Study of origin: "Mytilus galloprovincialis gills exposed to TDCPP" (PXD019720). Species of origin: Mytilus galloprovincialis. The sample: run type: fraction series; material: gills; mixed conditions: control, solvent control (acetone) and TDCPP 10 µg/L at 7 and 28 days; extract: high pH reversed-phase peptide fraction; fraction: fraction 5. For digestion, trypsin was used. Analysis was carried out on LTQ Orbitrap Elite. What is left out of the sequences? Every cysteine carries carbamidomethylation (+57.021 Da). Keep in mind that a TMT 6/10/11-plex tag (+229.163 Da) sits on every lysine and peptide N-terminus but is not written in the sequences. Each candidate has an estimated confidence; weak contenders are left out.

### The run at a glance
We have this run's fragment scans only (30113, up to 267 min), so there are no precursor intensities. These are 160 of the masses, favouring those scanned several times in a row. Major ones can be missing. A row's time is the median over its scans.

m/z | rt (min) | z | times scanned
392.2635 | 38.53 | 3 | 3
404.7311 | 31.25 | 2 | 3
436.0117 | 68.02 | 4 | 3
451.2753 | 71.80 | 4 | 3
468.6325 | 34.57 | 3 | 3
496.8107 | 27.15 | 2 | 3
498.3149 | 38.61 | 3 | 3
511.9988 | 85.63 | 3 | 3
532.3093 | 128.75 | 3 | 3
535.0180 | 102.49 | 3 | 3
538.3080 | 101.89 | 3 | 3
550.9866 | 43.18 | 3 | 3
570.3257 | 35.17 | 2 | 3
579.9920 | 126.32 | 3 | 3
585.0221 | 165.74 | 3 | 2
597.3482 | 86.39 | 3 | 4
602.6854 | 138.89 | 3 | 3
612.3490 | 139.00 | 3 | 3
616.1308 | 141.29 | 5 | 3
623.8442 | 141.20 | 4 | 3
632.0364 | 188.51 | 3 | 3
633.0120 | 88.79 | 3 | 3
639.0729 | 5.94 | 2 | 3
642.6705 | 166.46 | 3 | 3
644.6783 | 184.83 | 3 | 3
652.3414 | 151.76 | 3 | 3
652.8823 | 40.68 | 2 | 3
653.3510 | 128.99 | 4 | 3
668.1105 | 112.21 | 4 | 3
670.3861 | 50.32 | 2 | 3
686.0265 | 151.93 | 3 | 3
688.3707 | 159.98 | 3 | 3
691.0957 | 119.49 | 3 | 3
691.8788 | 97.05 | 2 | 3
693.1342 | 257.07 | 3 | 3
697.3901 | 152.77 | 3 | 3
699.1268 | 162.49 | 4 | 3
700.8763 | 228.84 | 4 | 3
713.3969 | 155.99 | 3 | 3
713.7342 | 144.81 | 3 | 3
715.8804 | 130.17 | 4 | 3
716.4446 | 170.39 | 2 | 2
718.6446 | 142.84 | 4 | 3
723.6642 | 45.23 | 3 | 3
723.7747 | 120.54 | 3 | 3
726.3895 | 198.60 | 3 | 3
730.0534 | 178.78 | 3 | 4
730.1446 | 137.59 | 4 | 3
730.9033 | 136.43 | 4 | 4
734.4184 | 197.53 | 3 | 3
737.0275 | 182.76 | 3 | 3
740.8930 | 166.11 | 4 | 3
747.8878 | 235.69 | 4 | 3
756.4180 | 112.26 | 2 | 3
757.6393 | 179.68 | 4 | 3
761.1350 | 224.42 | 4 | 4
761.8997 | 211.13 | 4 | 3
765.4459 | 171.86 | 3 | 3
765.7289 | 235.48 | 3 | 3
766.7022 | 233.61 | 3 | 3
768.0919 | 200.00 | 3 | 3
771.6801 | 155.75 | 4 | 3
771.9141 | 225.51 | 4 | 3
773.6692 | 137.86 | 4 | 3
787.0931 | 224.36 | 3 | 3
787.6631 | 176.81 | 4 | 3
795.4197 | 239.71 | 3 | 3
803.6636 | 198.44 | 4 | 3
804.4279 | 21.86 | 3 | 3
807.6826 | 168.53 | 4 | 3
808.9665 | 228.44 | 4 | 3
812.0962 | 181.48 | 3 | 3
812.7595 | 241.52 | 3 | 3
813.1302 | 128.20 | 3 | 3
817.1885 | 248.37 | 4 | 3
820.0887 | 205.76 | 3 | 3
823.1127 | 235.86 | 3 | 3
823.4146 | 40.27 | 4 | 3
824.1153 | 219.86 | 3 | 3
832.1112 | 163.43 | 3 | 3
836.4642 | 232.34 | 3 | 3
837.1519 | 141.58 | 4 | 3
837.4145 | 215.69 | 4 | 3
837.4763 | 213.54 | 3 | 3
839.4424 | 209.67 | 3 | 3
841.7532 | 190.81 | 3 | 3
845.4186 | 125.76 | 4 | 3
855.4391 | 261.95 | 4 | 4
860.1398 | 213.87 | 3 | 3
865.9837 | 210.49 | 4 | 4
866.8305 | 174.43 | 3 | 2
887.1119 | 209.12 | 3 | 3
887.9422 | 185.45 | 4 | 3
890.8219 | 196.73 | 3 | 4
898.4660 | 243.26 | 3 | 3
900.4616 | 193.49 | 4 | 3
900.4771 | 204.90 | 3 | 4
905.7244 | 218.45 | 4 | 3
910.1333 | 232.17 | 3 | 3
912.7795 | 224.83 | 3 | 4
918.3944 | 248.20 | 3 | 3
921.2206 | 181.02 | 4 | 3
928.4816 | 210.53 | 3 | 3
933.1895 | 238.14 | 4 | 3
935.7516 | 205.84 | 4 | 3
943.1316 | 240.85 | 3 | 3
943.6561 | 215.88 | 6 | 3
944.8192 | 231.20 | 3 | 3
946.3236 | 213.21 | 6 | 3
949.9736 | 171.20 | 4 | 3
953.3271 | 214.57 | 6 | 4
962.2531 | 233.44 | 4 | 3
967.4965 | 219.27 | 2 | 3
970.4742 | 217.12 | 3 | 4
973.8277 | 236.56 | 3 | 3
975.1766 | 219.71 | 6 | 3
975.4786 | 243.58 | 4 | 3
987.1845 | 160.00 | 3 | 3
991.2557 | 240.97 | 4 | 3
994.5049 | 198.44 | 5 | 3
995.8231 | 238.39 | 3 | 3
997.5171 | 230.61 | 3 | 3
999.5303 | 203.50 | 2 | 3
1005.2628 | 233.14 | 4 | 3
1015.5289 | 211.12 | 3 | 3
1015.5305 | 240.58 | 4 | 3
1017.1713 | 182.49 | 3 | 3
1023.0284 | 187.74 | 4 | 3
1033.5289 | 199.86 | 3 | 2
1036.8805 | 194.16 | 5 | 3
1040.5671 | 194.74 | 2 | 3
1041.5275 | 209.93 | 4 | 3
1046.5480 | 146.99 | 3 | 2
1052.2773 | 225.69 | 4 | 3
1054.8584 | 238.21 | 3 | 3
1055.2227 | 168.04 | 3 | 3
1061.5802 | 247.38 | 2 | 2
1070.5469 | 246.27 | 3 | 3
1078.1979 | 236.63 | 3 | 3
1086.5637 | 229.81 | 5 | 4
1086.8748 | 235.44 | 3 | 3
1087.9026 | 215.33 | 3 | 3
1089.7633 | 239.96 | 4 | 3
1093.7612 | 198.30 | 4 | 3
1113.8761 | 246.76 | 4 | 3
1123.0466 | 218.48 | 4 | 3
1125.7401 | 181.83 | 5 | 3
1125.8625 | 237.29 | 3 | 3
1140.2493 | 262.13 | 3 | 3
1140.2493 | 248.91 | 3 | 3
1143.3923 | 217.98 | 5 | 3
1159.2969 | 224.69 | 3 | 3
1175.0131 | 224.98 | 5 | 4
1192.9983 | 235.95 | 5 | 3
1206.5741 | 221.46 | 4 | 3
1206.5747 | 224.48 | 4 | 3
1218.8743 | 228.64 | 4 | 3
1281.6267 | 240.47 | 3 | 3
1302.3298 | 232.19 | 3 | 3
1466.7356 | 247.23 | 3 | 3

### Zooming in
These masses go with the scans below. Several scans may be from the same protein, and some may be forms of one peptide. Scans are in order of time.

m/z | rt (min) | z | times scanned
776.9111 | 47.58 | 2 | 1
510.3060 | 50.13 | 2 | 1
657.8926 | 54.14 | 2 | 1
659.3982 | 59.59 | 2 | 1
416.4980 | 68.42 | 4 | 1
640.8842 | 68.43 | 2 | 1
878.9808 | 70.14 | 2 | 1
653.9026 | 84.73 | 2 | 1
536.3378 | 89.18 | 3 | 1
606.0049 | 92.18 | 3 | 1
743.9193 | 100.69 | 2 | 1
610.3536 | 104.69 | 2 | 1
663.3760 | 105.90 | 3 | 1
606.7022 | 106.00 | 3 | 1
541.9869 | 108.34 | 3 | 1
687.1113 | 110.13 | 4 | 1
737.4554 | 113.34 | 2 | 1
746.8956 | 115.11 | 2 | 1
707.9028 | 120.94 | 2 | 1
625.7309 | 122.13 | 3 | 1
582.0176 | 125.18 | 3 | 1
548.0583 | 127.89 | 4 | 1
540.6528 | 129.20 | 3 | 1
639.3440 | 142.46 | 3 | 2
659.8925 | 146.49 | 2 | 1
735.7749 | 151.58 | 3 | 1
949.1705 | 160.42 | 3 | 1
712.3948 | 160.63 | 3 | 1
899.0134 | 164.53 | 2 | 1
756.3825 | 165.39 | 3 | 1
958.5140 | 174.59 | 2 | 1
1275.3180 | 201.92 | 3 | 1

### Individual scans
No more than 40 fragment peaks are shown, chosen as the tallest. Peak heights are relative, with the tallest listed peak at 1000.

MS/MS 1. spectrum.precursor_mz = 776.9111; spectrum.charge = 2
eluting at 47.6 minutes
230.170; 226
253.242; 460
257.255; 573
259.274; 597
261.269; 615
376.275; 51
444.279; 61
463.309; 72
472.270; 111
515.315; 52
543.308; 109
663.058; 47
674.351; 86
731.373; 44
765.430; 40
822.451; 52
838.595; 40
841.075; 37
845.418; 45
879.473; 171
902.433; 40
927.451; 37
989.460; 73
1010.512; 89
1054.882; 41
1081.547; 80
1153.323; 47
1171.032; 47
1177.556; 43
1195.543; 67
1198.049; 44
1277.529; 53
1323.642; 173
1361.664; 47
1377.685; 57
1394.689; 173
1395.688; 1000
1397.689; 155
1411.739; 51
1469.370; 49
Sequence: GGGAAMGGGGSTSK
Assignment confidence: 99%
From: THO complex subunit 4 (MGAL_10B069846, A0A8B6CH34)
Matched peaks:
  376.28 y1+
  463.31 y2+
  765.43 y6+
  822.45 y7+
  879.47 y8+
  1010.51 y9+
  1081.55 y10+
  472.27 b4+
  543.31 b5+
  674.35 b6+
  731.37 b7+
  845.42 b9+
  902.43 b10+
  989.46 b11+
  1177.56 b13+
  444.28 a4+
  515.32 a5+
  230.17 intact tag

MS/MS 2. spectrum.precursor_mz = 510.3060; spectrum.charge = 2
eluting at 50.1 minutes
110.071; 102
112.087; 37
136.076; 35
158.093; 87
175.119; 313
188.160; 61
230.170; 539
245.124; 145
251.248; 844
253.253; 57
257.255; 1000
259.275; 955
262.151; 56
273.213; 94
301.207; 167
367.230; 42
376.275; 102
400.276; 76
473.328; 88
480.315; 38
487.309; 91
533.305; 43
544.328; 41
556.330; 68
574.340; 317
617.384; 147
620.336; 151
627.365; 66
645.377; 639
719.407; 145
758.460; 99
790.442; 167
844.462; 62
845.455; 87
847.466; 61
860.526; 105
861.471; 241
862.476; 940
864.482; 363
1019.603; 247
Sequence: AVSSAISR
Assignment confidence: 99%
From: VWFA domain-containing protein (MGAL_10B041648, A0A8B6HQZ2)
Matched peaks:
  175.12 y1+
  262.15 y2+
  533.31 y5+
  620.34 y6+
  719.41 y7+
  301.21 b1+
  400.28 b2+
  487.31 b3+
  574.34 b4+
  645.38 b5+
  758.46 b6+
  158.09 y1-NH3+
  245.12 y2-NH3+
  556.33 b4-H2O+
  627.37 b5-H2O+
  273.21 a1+
  617.38 a5+
  1019.60 precursor+
  112.09 imm R-NH3
  230.17 intact tag

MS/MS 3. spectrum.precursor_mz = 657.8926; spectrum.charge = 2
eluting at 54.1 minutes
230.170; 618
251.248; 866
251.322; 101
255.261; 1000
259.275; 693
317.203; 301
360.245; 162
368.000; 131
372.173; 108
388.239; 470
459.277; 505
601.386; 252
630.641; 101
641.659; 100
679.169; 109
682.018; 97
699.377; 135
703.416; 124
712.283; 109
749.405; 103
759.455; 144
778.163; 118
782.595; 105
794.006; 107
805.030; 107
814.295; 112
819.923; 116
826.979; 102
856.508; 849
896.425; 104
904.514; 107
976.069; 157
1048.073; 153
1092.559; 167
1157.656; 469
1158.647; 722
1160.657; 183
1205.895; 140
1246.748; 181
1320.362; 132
Sequence: SAAPTGPAGK
Assignment confidence: 98%
From: Hydrocephalus-inducing protein (MGAL_10B001985, A0A8B6ER63)
Matched peaks:
  601.39 y4+
  759.46 y6+
  856.51 y7+
  317.20 b1+
  388.24 b2+
  459.28 b3+
  360.25 a2+
  230.17 intact tag

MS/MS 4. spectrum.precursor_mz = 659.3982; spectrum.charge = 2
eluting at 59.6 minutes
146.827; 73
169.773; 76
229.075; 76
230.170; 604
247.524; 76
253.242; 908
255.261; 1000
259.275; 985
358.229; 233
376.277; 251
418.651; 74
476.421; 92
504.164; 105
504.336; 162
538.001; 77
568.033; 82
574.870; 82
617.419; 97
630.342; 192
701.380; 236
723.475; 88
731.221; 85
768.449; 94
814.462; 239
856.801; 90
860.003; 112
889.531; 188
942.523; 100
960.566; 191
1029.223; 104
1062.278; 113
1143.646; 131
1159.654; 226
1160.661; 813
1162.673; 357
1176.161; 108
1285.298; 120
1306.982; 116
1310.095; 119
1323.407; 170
Sequence: QASNALQK
Assignment confidence: 99%
From: DRBM domain-containing protein (MGAL_10B036641, A0A8B6D977)
Matched peaks:
  376.28 y1+
  504.34 y2+
  617.42 y3+
  889.53 y6+
  960.57 y7+
  358.23 b1+
  630.34 b4+
  701.38 b5+
  814.46 b6+
  942.52 b7+
  230.17 intact tag

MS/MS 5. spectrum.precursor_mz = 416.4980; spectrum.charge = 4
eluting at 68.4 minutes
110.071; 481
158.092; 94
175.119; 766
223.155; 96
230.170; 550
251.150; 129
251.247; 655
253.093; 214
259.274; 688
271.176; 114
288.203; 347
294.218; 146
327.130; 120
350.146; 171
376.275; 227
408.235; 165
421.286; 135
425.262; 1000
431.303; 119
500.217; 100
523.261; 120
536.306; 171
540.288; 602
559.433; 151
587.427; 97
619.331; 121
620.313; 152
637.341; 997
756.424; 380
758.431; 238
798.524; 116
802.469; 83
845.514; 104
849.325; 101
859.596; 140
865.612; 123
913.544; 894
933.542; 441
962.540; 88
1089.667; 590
Sequence: KPNDLPDHLR
Assignment confidence: 99%
From: Peroxin-19 (MGAL_10B046529, A0A8B6H8H9)
Matched peaks:
  175.12 y1+
  288.20 y2+
  425.26 y3+
  540.29 y4+
  637.34 y5+
  587.43 b1+
  294.22 b1++
  798.52 b3+
  913.54 b4+
  158.09 y1-NH3+
  271.18 y2-NH3+
  408.24 y3-NH3+
  523.26 y4-NH3+
  619.33 y5-H2O+
  620.31 y5-NH3+
  559.43 a1+
  223.16 int(HL-CO)
  251.15 int(HL)
  253.09 int(DH)
  327.13 int(PND)
  350.15 int(PDH)
  110.07 imm H
  230.17 intact tag

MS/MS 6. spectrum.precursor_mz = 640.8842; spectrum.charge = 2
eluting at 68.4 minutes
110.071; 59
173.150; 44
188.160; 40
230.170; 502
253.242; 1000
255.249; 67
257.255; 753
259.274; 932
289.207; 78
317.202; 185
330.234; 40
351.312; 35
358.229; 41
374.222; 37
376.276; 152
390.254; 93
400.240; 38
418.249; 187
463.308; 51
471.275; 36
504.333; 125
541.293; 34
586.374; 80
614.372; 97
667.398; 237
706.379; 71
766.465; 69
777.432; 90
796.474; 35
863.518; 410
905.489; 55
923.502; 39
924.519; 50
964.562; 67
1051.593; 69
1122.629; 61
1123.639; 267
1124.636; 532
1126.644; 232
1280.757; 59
Sequence: STPVYQK
Assignment confidence: 99%
From: Hydrocephalus-inducing protein (MGAL_10B001985, A0A8B6ER63)
Matched peaks:
  376.28 y1+
  504.33 y2+
  667.40 y3+
  766.47 y4+
  863.52 y5+
  964.56 y6+
  317.20 b1+
  418.25 b2+
  614.37 b4+
  777.43 b5+
  905.49 b6+
  400.24 b2-H2O+
  289.21 a1+
  390.25 a2+
  586.37 a4+
  1280.76 precursor+
  230.17 intact tag

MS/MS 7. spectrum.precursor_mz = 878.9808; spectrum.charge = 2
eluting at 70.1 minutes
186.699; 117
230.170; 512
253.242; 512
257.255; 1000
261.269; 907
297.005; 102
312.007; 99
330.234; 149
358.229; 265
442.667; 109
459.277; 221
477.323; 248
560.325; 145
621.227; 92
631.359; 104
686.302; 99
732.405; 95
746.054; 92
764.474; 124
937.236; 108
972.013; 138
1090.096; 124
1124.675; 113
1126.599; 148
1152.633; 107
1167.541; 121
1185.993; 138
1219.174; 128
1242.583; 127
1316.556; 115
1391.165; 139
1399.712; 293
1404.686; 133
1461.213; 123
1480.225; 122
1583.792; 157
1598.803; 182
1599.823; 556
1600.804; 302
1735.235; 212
Sequence: QTTATCTSSLTK
Assignment confidence: 99%
From: Uncharacterized protein (MGAL_10B084488, A0A8B6G2Q0)
Matched peaks:
  477.32 y2+
  764.47 y5+
  1126.60 y8+
  1399.71 y11+
  358.23 b1+
  459.28 b2+
  560.33 b3+
  631.36 b4+
  732.41 b5+
  1167.54 b9+
  330.23 a1+
  230.17 intact tag

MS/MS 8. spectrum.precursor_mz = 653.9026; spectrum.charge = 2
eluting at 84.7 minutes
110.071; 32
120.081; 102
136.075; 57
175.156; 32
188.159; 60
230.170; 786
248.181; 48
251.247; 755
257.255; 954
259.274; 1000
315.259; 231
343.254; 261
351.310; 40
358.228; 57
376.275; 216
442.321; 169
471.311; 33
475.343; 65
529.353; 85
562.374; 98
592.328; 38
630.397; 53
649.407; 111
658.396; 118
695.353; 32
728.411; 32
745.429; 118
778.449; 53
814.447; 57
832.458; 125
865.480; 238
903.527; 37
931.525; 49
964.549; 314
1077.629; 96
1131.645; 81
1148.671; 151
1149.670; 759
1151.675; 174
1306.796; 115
Sequence: IVSESSVK
Assignment confidence: 99%
From: Peptidase S9 prolyl oligopeptidase catalytic domain-containing protein (MGAL_10B015436, A0A8B6CZV8)
Matched peaks:
  376.28 y1+
  475.34 y2+
  562.37 y3+
  649.41 y4+
  778.45 y5+
  865.48 y6+
  964.55 y7+
  343.25 b1+
  442.32 b2+
  529.35 b3+
  658.40 b4+
  745.43 b5+
  832.46 b6+
  931.53 b7+
  814.45 b6-H2O+
  315.26 a1+
  630.40 a4+
  903.53 a7+
  1306.80 precursor+
  230.17 intact tag

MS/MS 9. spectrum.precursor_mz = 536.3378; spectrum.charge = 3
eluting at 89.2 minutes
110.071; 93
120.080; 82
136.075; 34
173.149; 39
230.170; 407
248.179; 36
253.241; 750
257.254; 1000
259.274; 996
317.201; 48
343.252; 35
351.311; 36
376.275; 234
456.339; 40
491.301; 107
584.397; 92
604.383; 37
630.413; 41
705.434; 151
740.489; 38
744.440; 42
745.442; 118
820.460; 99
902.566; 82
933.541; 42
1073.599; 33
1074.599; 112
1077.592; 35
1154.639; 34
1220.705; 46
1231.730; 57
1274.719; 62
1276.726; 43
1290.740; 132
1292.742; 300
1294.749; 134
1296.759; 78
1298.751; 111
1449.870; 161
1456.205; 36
Sequence: SKLDTLDK
Assignment confidence: 90%
From: VWFA domain-containing protein (MGAL_10B041648, A0A8B6HQZ2)
Matched peaks:
  376.28 y1+
  491.30 y2+
  604.38 y3+
  705.43 y4+
  820.46 y5+
  933.54 y6+
  317.20 b1+
  902.57 b4+
  1231.73 b7+
  230.17 intact tag

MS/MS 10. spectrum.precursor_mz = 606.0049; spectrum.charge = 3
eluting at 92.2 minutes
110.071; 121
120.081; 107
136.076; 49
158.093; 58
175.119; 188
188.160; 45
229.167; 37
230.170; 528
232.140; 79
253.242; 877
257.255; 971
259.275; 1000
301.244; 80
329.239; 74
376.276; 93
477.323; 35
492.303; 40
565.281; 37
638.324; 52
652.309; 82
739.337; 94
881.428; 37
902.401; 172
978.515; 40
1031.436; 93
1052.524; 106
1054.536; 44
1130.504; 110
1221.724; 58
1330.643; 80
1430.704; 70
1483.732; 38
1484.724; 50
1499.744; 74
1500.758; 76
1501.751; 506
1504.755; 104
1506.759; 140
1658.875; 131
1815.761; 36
Sequence: VKVEYSGFSGER
Assignment confidence: 99%
From: VWFA domain-containing protein (MGAL_10B041648, A0A8B6HQZ2)
Matched peaks:
  175.12 y1+
  652.31 y6+
  739.34 y7+
  902.40 y8+
  1031.44 y9+
  1130.50 y10+
  329.24 b1+
  1221.72 b7+
  158.09 y1-NH3+
  301.24 a1+
  120.08 imm F
  136.08 imm Y
  230.17 intact tag

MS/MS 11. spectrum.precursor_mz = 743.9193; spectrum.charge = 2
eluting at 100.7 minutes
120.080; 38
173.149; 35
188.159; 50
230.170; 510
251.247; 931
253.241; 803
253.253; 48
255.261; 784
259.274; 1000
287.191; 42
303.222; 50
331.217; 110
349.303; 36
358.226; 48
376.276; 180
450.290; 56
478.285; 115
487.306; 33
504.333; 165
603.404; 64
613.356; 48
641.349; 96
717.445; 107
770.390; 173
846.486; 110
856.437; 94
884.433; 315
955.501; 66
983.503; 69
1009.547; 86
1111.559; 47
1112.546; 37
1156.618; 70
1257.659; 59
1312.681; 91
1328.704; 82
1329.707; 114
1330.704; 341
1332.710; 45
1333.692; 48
Sequence: TFYENVQK
Assignment confidence: 99%
From: Prostaglandin-H2 D-isomerase / glutathione transferase (MGAL_10B084546, A0A8B6DUI6)
Matched peaks:
  376.28 y1+
  504.33 y2+
  603.40 y3+
  717.45 y4+
  846.49 y5+
  1009.55 y6+
  1156.62 y7+
  331.22 b1+
  478.29 b2+
  641.35 b3+
  770.39 b4+
  884.43 b5+
  983.50 b6+
  1111.56 b7+
  487.31 y2-NH3+
  303.22 a1+
  450.29 a2+
  613.36 a3+
  856.44 a5+
  955.50 a6+
  120.08 imm F
  230.17 intact tag

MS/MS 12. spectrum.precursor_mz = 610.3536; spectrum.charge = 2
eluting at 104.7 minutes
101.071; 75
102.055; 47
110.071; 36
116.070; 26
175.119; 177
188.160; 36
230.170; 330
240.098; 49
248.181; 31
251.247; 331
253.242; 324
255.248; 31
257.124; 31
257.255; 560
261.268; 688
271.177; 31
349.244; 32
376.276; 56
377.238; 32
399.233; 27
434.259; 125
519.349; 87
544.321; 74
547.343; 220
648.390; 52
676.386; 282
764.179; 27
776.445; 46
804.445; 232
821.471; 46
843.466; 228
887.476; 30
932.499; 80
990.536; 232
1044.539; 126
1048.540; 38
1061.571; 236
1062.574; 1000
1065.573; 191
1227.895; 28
Sequence: FGIEQQIR
Assignment confidence: 99%
From: Uncharacterized protein (MGAL_10B084488, A0A8B6G2Q0)
Matched peaks:
  175.12 y1+
  544.32 y4+
  843.47 y7+
  377.24 b1+
  434.26 b2+
  547.34 b3+
  676.39 b4+
  804.45 b5+
  932.50 b6+
  271.18 y2-NH3+
  399.23 y3-NH3+
  349.24 a1+
  519.35 a3+
  648.39 a4+
  776.45 a5+
  101.07 imm Q
  102.06 imm E
  230.17 intact tag

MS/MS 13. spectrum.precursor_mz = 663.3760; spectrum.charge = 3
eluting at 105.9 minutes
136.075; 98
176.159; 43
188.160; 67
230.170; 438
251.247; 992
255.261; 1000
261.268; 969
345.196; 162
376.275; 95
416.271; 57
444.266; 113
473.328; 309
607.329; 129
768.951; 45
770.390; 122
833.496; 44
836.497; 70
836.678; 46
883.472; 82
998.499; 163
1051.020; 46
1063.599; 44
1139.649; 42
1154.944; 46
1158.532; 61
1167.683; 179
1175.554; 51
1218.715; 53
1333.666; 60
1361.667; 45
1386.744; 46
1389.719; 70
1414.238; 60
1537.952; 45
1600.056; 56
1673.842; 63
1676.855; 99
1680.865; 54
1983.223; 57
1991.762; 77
Sequence: DVYYIDCKPK
Assignment confidence: 99%
From: WW domain-containing oxidoreductase (MGAL_10B022414, A0A8B6EIP0)
Matched peaks:
  376.28 y1+
  473.33 y2+
  1218.72 y6+
  345.20 b1+
  444.27 b2+
  607.33 b3+
  770.39 b4+
  883.47 b5+
  998.50 b6+
  1158.53 b7+
  416.27 a2+
  136.08 imm Y
  230.17 intact tag

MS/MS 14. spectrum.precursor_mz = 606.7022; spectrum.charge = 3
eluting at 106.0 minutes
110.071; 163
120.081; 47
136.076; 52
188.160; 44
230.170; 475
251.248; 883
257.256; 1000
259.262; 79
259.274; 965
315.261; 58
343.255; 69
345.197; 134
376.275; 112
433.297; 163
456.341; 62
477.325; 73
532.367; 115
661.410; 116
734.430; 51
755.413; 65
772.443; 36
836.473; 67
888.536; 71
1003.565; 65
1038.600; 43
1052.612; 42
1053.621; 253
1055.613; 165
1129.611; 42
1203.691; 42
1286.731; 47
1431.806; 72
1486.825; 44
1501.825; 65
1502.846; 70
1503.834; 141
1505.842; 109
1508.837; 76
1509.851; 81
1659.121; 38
Sequence: DIKDNLEVGK
Assignment confidence: 90%
From: 2-oxoglutarate dehydrogenase, mitochondrial (MGAL_10B090584, A0A8B6D0A9)
Matched peaks:
  376.28 y1+
  433.30 y2+
  532.37 y3+
  661.41 y4+
  888.54 y6+
  1003.57 y7+
  345.20 b1+
  1286.73 b7+
  230.17 intact tag

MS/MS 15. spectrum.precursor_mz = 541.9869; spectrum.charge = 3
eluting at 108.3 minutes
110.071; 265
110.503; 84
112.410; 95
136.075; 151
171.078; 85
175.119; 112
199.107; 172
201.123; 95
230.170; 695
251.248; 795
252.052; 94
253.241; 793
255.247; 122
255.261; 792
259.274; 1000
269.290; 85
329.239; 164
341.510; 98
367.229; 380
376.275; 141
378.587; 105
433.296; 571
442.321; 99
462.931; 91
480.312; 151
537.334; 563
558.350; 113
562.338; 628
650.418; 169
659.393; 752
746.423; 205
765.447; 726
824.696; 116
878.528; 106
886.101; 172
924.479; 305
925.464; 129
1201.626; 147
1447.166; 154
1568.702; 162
Sequence: HLGIDLSPEGK
Assignment confidence: 99%
From: Hydrocephalus-inducing protein (MGAL_10B001985, A0A8B6ER63)
Matched peaks:
  376.28 y1+
  433.30 y2+
  562.34 y3+
  659.39 y4+
  746.42 y5+
  367.23 b1+
  480.31 b2+
  537.33 b3+
  650.42 b4+
  765.45 b5+
  878.53 b6+
  110.07 imm H
  230.17 intact tag

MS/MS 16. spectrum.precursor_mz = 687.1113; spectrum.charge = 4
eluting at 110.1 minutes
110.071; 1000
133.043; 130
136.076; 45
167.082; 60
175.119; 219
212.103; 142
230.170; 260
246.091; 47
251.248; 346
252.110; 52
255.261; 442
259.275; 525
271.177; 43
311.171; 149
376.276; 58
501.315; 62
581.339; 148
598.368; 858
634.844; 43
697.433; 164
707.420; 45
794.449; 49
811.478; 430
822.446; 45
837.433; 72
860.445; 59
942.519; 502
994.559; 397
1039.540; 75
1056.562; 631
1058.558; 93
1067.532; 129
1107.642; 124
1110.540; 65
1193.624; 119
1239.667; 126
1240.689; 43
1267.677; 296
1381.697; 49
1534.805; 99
Sequence: KYEDICPSTHNMNVPNVIR
Assignment confidence: 99%
From: Translation initiation factor 5A (MGAL_10B070807, A0A8B6BUC5)
Matched peaks:
  175.12 y1+
  501.32 y4+
  598.37 y5+
  697.43 y6+
  811.48 y7+
  942.52 y8+
  1056.56 y9+
  1193.62 y10+
  1381.70 y12+
  994.56 b4+
  1107.64 b5+
  1267.68 b6+
  271.18 y2-NH3+
  581.34 y5-NH3+
  794.45 y7-NH3+
  1039.54 y9-NH3+
  1534.81 b9-H2O+
  212.10 int(PN)
  246.09 int(NM)
  252.11 int(HN)
  311.17 int(NVP)
  110.07 imm H
  133.04 imm C(cam)
  136.08 imm Y
  230.17 intact tag

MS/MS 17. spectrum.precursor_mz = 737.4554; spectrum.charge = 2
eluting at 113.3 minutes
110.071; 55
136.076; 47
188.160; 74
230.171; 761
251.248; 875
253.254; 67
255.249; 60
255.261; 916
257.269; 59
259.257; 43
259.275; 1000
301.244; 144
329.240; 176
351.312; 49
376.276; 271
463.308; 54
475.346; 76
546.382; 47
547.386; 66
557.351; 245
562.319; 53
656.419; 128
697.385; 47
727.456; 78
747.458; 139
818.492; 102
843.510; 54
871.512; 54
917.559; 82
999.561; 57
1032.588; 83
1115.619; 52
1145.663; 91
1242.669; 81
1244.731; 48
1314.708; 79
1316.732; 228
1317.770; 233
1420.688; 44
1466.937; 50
Sequence: VLDVAGSQVK
Assignment confidence: 99%
From: Beta-catenin-interacting ICAT domain-containing protein (MGAL_10B081419, A0A8B6BRH7)
Matched peaks:
  376.28 y1+
  475.35 y2+
  747.46 y5+
  818.49 y6+
  917.56 y7+
  1032.59 y8+
  1145.66 y9+
  329.24 b1+
  557.35 b3+
  656.42 b4+
  727.46 b5+
  871.51 b7+
  999.56 b8+
  301.24 a1+
  843.51 a7+
  230.17 intact tag

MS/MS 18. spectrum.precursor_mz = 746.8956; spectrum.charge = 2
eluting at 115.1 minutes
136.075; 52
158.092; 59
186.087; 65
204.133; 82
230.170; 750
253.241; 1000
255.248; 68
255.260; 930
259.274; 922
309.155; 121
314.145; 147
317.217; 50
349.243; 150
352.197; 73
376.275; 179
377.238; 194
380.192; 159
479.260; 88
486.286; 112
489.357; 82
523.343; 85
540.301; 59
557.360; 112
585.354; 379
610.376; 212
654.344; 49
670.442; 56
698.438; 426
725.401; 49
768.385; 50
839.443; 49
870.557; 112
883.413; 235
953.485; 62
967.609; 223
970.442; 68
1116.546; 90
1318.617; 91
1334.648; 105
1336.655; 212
Sequence: FYNNDSFK
Assignment confidence: 99%
From: Peroxin-19 (MGAL_10B046529, A0A8B6H8H9)
Matched peaks:
  376.28 y1+
  523.34 y2+
  610.38 y3+
  725.40 y4+
  839.44 y5+
  953.49 y6+
  1116.55 y7+
  377.24 b1+
  540.30 b2+
  654.34 b3+
  768.39 b4+
  883.41 b5+
  970.44 b6+
  349.24 a1+
  136.08 imm Y
  230.17 intact tag

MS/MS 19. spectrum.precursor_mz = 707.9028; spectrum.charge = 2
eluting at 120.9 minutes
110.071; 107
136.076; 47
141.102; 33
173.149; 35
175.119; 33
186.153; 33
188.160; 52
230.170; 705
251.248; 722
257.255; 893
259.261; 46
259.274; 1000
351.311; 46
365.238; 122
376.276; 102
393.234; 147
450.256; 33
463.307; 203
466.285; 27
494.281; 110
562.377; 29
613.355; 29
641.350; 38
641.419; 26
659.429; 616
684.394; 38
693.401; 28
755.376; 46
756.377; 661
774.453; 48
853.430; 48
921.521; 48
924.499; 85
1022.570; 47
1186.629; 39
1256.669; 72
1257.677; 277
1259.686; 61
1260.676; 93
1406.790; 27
Sequence: YTFDPVSK
Assignment confidence: 99%
From: AP-3 complex subunit mu (MGAL_10B070620, A0A8B6H9N7)
Matched peaks:
  376.28 y1+
  463.31 y2+
  562.38 y3+
  659.43 y4+
  774.45 y5+
  921.52 y6+
  1022.57 y7+
  393.23 b1+
  494.28 b2+
  641.35 b3+
  756.38 b4+
  853.43 b5+
  641.42 y4-H2O+
  365.24 a1+
  466.29 a2+
  613.36 a3+
  136.08 imm Y
  230.17 intact tag

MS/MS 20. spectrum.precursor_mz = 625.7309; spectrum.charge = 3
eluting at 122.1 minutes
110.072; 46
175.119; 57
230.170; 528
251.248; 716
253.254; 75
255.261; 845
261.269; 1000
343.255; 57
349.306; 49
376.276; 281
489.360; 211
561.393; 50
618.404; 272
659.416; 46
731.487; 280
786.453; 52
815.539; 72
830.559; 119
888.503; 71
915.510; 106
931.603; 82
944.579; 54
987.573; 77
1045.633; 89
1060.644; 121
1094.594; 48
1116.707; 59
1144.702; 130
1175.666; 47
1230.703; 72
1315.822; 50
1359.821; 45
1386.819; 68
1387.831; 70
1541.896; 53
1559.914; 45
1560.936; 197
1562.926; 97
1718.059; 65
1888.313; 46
Sequence: LKDETVIEIK
Assignment confidence: 99%
From: Uncharacterized protein (MGAL_10B005616, A0A8B6ED36)
Matched peaks:
  376.28 y1+
  489.36 y2+
  618.40 y3+
  731.49 y4+
  830.56 y5+
  931.60 y6+
  1060.64 y7+
  1175.67 y8+
  343.26 b1+
  815.54 b3+
  944.58 b4+
  1045.63 b5+
  1144.70 b6+
  1386.82 b8+
  1116.71 a6+
  230.17 intact tag
  1387.83 b8+ M+1

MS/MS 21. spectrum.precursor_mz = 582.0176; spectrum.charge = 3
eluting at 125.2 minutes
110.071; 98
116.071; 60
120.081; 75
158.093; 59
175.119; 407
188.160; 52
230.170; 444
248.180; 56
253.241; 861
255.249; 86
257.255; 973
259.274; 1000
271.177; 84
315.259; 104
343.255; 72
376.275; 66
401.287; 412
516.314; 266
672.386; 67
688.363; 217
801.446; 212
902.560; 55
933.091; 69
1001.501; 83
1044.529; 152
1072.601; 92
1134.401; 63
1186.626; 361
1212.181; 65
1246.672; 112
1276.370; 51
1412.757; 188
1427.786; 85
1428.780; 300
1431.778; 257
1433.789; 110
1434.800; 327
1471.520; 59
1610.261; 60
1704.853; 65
Sequence: LKNELGDDLLR
Assignment confidence: 99%
From: Thioredoxin domain-containing protein 3 (MGAL_10B021546, A0A8B6BDL3)
Matched peaks:
  175.12 y1+
  401.29 y3+
  516.31 y4+
  688.36 y6+
  801.45 y7+
  1044.53 y9+
  343.26 b1+
  672.39 b8++
  158.09 y1-NH3+
  271.18 y2-NH3+
  315.26 a1+
  230.17 intact tag

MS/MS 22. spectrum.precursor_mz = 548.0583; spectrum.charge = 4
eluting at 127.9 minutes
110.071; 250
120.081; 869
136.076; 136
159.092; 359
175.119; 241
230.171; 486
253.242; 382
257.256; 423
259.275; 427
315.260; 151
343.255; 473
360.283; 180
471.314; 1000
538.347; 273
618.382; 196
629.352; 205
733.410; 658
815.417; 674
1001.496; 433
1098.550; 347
Sequence: IQFDPAYKDDLHIR
Assignment confidence: 90%
From: Hydrocephalus-inducing protein (MGAL_10B001985, A0A8B6ER63)
Matched peaks:
  175.12 y1+
  538.35 y4+
  343.26 b1+
  471.31 b2+
  618.38 b3+
  733.41 b4+
  315.26 a1+
  110.07 imm H
  120.08 imm F
  136.08 imm Y
  230.17 intact tag

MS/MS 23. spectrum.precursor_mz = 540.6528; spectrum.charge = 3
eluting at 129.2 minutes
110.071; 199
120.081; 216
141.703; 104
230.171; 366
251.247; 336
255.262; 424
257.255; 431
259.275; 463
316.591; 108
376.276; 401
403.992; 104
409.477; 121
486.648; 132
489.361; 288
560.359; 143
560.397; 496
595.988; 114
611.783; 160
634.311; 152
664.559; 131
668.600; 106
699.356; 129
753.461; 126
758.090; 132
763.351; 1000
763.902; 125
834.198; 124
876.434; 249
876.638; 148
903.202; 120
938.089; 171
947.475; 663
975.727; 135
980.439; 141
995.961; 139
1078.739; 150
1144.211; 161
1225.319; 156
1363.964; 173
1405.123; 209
Sequence: AM[+15.9949]GEELAIAIK
Assignment confidence: 99%
From: Translation initiation factor 5A (MGAL_10B070807, A0A8B6BUC5)
Matched peaks:
  376.28 y1+
  489.36 y2+
  560.40 y3+
  634.31 b4+
  763.35 b5+
  876.43 b6+
  947.48 b7+
  699.36 b5-CH4SO+
  230.17 intact tag

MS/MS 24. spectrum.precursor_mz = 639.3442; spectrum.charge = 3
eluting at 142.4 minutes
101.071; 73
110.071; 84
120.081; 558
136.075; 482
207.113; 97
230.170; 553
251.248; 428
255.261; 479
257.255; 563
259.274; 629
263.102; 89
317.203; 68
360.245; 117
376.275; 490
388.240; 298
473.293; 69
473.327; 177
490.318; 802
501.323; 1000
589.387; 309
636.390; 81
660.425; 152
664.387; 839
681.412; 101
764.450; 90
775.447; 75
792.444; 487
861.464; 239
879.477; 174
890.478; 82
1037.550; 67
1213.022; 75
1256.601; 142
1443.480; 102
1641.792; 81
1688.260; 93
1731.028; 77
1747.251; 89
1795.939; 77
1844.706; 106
Sequence: SALYQSFDDAVNK
Assignment confidence: 99%
From: Dolichyl-diphosphooligosaccharide--protein glycosyltransferase subunit 1 (MGAL_10B066712, A0A8B6DCU4)
Matched peaks:
  376.28 y1+
  490.32 y2+
  589.39 y3+
  660.43 y4+
  775.45 y5+
  890.48 y6+
  1037.55 y7+
  317.20 b1+
  388.24 b2+
  501.32 b3+
  664.39 b4+
  792.44 b5+
  879.48 b6+
  1256.60 b9+
  473.29 y2-NH3+
  861.46 b6-H2O+
  360.25 a2+
  473.33 a3+
  636.39 a4+
  764.45 a5+
  263.10 int(FD)
  101.07 imm Q
  120.08 imm F
  136.08 imm Y
  230.17 intact tag

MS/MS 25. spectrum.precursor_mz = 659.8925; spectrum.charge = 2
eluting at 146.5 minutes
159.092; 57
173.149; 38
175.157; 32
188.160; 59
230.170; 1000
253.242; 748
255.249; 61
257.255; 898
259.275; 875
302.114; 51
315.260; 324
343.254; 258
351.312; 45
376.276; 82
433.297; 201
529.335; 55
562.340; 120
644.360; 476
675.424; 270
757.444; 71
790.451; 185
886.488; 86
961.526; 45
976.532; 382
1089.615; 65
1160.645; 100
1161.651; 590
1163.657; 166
Sequence: IWDEIGK
Assignment confidence: 35%
Other contenders: something else [65%]
From: Hexosyltransferase (MGAL_10B069277, A0A8B6GPH7), if the peptide is right
Matched peaks:
  376.28 y1+
  433.30 y2+
  675.42 y4+
  790.45 y5+
  976.53 y6+
  343.25 b1+
  529.34 b2+
  644.36 b3+
  886.49 b5+
  315.26 a1+
  159.09 imm W
  230.17 intact tag

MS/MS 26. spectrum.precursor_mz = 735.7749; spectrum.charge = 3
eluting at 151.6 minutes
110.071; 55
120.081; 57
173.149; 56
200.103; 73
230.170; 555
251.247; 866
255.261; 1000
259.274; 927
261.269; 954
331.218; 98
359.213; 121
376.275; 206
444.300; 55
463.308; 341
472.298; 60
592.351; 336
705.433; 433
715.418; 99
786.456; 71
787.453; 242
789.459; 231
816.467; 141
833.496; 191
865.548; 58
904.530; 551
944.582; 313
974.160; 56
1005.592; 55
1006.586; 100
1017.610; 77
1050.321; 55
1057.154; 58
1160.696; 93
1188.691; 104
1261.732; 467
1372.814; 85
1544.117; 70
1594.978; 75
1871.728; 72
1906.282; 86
Sequence: EIKDPFIAQLESK
Assignment confidence: 99%
From: Thioredoxin domain-containing protein 3 (MGAL_10B021546, A0A8B6BDL3)
Matched peaks:
  376.28 y1+
  463.31 y2+
  592.35 y3+
  705.43 y4+
  833.50 y5+
  904.53 y6+
  1017.61 y7+
  1261.73 y9+
  359.21 b1+
  472.30 b2+
  944.58 b4+
  1188.69 b6+
  1372.81 b8+
  816.47 y5-NH3+
  331.22 a1+
  444.30 a2+
  120.08 imm F
  230.17 intact tag

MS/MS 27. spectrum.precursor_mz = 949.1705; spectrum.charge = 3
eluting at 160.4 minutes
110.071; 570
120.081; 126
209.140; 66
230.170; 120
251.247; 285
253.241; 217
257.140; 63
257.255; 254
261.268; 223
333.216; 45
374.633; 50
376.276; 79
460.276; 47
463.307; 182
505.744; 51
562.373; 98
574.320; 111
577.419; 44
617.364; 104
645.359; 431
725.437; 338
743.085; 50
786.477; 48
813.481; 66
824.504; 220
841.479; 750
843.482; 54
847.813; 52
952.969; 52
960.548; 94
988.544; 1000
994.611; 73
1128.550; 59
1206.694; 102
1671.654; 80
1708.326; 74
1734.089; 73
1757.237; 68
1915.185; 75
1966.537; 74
Sequence: MVNAPVFHVNADDPDAVVYVSK
Assignment confidence: 99%
From: 2-oxoglutarate dehydrogenase, mitochondrial (MGAL_10B090584, A0A8B6D0A9)
Matched peaks:
  376.28 y1+
  463.31 y2+
  562.37 y3+
  725.44 y4+
  824.50 y5+
  994.61 y7+
  1206.69 y9+
  460.28 b2+
  574.32 b3+
  645.36 b4+
  841.48 b6+
  988.54 b7+
  952.97 b16-H2O++
  333.22 a1+
  617.36 a4+
  813.48 a6+
  960.55 a7+
  110.07 imm H
  120.08 imm F
  230.17 intact tag

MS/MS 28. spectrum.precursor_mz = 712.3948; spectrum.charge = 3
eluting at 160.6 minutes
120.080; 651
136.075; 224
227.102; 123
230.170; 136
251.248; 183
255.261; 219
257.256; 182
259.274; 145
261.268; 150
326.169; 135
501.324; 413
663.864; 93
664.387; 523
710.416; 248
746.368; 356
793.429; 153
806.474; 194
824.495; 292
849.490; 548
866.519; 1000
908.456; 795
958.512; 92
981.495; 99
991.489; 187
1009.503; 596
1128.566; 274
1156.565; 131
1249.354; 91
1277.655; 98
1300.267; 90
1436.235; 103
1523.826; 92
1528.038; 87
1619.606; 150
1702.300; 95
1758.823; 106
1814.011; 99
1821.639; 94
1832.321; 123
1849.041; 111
Sequence: SALYEDTFIPEVIRPR
Assignment confidence: 90%
From: Uncharacterized protein (MGAL_10B029061, A0A8B6CEW4)
Matched peaks:
  866.52 y7+
  501.32 b3+
  664.39 b4+
  793.43 b5+
  908.46 b6+
  1009.50 b7+
  1156.57 b8+
  849.49 y7-NH3+
  991.49 b7-H2O+
  227.10 int(PE)
  326.17 int(PEV)
  120.08 imm F
  136.08 imm Y
  230.17 intact tag

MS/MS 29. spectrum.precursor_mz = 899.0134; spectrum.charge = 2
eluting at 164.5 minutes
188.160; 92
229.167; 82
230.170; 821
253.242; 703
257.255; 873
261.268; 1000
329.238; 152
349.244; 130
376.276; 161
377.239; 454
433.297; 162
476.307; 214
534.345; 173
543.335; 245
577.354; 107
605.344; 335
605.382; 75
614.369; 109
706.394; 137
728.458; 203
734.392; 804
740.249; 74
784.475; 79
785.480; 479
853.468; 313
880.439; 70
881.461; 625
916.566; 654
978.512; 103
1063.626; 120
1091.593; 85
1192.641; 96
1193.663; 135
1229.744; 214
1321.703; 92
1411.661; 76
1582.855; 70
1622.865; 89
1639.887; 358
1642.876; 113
Sequence: FVEEFPLTATGK
Assignment confidence: 99%
From: AMP-binding enzyme C-terminal domain-containing protein (MGAL_10B090690, A0A8B6BU03)
Matched peaks:
  376.28 y1+
  433.30 y2+
  534.35 y3+
  605.38 y4+
  916.57 y7+
  1063.63 y8+
  377.24 b1+
  476.31 b2+
  605.34 b3+
  734.39 b4+
  881.46 b5+
  978.51 b6+
  1091.59 b7+
  1192.64 b8+
  349.24 a1+
  577.35 a3+
  706.39 a4+
  853.47 a5+
  230.17 intact tag

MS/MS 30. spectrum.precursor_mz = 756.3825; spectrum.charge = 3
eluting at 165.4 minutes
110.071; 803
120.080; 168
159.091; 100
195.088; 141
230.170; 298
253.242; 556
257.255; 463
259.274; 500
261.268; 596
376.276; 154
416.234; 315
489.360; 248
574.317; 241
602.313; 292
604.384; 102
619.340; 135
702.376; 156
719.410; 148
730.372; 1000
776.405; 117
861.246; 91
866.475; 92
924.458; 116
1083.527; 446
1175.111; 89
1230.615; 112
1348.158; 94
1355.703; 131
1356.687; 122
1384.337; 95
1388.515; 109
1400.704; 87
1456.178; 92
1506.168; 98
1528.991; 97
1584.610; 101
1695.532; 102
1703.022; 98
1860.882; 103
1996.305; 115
Sequence: GEWQHGLFGCFDDLK
Assignment confidence: 50%
Other contenders: GEWQHGLFGCFDDIK [50%]
These differ only by I and L, which have the same mass.
From: Uncharacterized protein (MGAL_10B002026, A0A8B6DRD0)
Matched peaks for the first candidate:
  376.28 y1+
  489.36 y2+
  604.38 y3+
  719.41 y4+
  866.48 y5+
  1083.53 y7+
  1230.62 y8+
  1400.70 y10+
  416.23 b2+
  602.31 b3+
  730.37 b4+
  924.46 b6+
  702.38 y4-NH3+
  574.32 a3+
  195.09 int(HG)
  110.07 imm H
  120.08 imm F
  159.09 imm W
  230.17 intact tag

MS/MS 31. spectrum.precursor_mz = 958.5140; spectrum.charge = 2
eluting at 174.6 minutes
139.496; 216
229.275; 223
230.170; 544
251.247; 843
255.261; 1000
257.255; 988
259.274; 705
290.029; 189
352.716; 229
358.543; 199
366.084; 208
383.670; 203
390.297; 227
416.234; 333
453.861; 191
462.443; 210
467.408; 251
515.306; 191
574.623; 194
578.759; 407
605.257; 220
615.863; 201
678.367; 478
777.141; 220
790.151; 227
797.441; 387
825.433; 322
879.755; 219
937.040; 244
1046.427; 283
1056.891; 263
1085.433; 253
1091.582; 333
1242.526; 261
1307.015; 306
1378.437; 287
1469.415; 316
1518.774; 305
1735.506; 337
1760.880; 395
Sequence: GEVYFPNIDFEK
Assignment confidence: 90%
From: Hydrocephalus-inducing protein (MGAL_10B001985, A0A8B6ER63)
Matched peaks:
  1091.58 y7+
  416.23 b2+
  515.31 b3+
  678.37 b4+
  825.43 b5+
  797.44 a5+
  230.17 intact tag

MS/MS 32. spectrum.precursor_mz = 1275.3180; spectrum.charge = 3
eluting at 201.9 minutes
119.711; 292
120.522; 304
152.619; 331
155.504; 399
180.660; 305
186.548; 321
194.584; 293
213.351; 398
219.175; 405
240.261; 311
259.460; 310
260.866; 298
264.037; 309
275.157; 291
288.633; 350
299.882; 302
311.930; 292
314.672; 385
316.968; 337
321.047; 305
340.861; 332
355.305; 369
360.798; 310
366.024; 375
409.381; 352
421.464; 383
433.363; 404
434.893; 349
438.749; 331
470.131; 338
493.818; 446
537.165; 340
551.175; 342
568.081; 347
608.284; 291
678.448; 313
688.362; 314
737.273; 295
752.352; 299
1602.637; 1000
Sequence: unassigned

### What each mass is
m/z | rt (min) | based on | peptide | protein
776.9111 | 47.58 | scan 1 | GGGAAMGGGGSTSK | THO complex subunit 4 (A0A8B6CH34)
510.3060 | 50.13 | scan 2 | AVSSAISR | VWFA domain-containing protein (A0A8B6HQZ2)
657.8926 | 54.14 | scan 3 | SAAPTGPAGK | Hydrocephalus-inducing protein (A0A8B6ER63)
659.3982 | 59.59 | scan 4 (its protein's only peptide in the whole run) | QASNALQK | DRBM domain-containing protein (A0A8B6D977) (rests on one peptide)
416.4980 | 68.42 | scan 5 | KPNDLPDHLR | Peroxin-19 (A0A8B6H8H9)
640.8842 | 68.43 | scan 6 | STPVYQK | Hydrocephalus-inducing protein (A0A8B6ER63)
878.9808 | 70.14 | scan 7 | QTTATCTSSLTK | Uncharacterized protein (A0A8B6G2Q0)
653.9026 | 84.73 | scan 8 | IVSESSVK | Peptidase S9 prolyl oligopeptidase catalytic domain-containing protein (A0A8B6CZV8)
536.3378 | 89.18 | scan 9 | SKLDTLDK | VWFA domain-containing protein (A0A8B6HQZ2)
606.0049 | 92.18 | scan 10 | VKVEYSGFSGER | VWFA domain-containing protein (A0A8B6HQZ2)
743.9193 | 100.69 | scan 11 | TFYENVQK | Prostaglandin-H2 D-isomerase / glutathione transferase (A0A8B6DUI6)
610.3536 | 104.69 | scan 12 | FGIEQQIR | Uncharacterized protein (A0A8B6G2Q0)
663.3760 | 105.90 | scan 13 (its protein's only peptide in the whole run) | DVYYIDCKPK | WW domain-containing oxidoreductase (A0A8B6EIP0) (rests on one peptide)
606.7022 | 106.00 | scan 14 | DIKDNLEVGK | 2-oxoglutarate dehydrogenase, mitochondrial (A0A8B6D0A9)
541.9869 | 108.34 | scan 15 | HLGIDLSPEGK | Hydrocephalus-inducing protein (A0A8B6ER63)
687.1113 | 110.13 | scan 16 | KYEDICPSTHNMNVPNVIR | Translation initiation factor 5A (A0A8B6BUC5)
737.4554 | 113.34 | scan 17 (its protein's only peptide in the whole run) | VLDVAGSQVK | Beta-catenin-interacting ICAT domain-containing protein (A0A8B6BRH7) (rests on one peptide)
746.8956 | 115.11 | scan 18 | FYNNDSFK | Peroxin-19 (A0A8B6H8H9)
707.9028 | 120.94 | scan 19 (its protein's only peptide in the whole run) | YTFDPVSK | AP-3 complex subunit mu (A0A8B6H9N7) (rests on one peptide)
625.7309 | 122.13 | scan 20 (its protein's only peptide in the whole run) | LKDETVIEIK | Uncharacterized protein (A0A8B6ED36) (rests on one peptide)
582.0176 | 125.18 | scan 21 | LKNELGDDLLR | Thioredoxin domain-containing protein 3 (A0A8B6BDL3)
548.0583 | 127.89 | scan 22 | IQFDPAYKDDLHIR | Hydrocephalus-inducing protein (A0A8B6ER63)
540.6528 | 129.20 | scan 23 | AM[+15.9949]GEELAIAIK | Translation initiation factor 5A (A0A8B6BUC5)
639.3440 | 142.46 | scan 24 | SALYQSFDDAVNK | Dolichyl-diphosphooligosaccharide--protein glycosyltransferase subunit 1 (A0A8B6DCU4)
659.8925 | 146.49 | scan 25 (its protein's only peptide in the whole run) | IWDEIGK (only a guess) | Hexosyltransferase (A0A8B6GPH7), if the peptide is right (rests on one peptide)
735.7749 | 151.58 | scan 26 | EIKDPFIAQLESK | Thioredoxin domain-containing protein 3 (A0A8B6BDL3)
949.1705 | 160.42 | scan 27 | MVNAPVFHVNADDPDAVVYVSK | 2-oxoglutarate dehydrogenase, mitochondrial (A0A8B6D0A9)
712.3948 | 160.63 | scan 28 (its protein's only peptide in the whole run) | SALYEDTFIPEVIRPR | Uncharacterized protein (A0A8B6CEW4) (rests on one peptide)
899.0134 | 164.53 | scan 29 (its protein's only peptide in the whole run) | FVEEFPLTATGK | AMP-binding enzyme C-terminal domain-containing protein (A0A8B6BU03) (rests on one peptide)
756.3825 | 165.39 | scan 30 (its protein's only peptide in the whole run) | GEWQHGLFGCFDDLK (I or L uncertain) | Uncharacterized protein (A0A8B6DRD0) (rests on one peptide)
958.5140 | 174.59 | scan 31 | GEVYFPNIDFEK | Hydrocephalus-inducing protein (A0A8B6ER63)
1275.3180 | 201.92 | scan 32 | unknown | -

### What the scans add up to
- Scans 2, 9 and 10: 3 peptides of VWFA domain-containing protein (MGAL_10B041648, A0A8B6HQZ2). These scans cover residues 268-275, 480-491 and 619-626 of its 692 residues.
- Scans 3, 6, 15, 22 and 31: 5 peptides of Hydrocephalus-inducing protein (MGAL_10B001985, A0A8B6ER63). These scans cover residues 1122-1135, 1158-1169, 2070-2080, 2415-2424 and 2628-2634 of its 3293 residues.
- Scans 5 and 18: 2 peptides of Peroxin-19 (MGAL_10B046529, A0A8B6H8H9). These scans cover residues 68-75 and 510-519 of its 797 residues.
- Scans 7 and 12: 2 peptides of Uncharacterized protein (MGAL_10B084488, A0A8B6G2Q0). These scans cover residues 89-100 and 237-244 of its 248 residues.
- Scans 14 and 27: 2 peptides of 2-oxoglutarate dehydrogenase, mitochondrial (MGAL_10B090584, A0A8B6D0A9). These scans cover residues 103-112 and 442-463 of its 995 residues.
- Scans 16 and 23: 2 peptides of Translation initiation factor 5A (MGAL_10B070807, A0A8B6BUC5). These scans cover residues 71-89 and 143-153 of its 324 residues.
- Scans 21 and 26: 2 peptides of Thioredoxin domain-containing protein 3 (MGAL_10B021546, A0A8B6BDL3). These scans cover residues 82-92 and 158-170 of its 212 residues.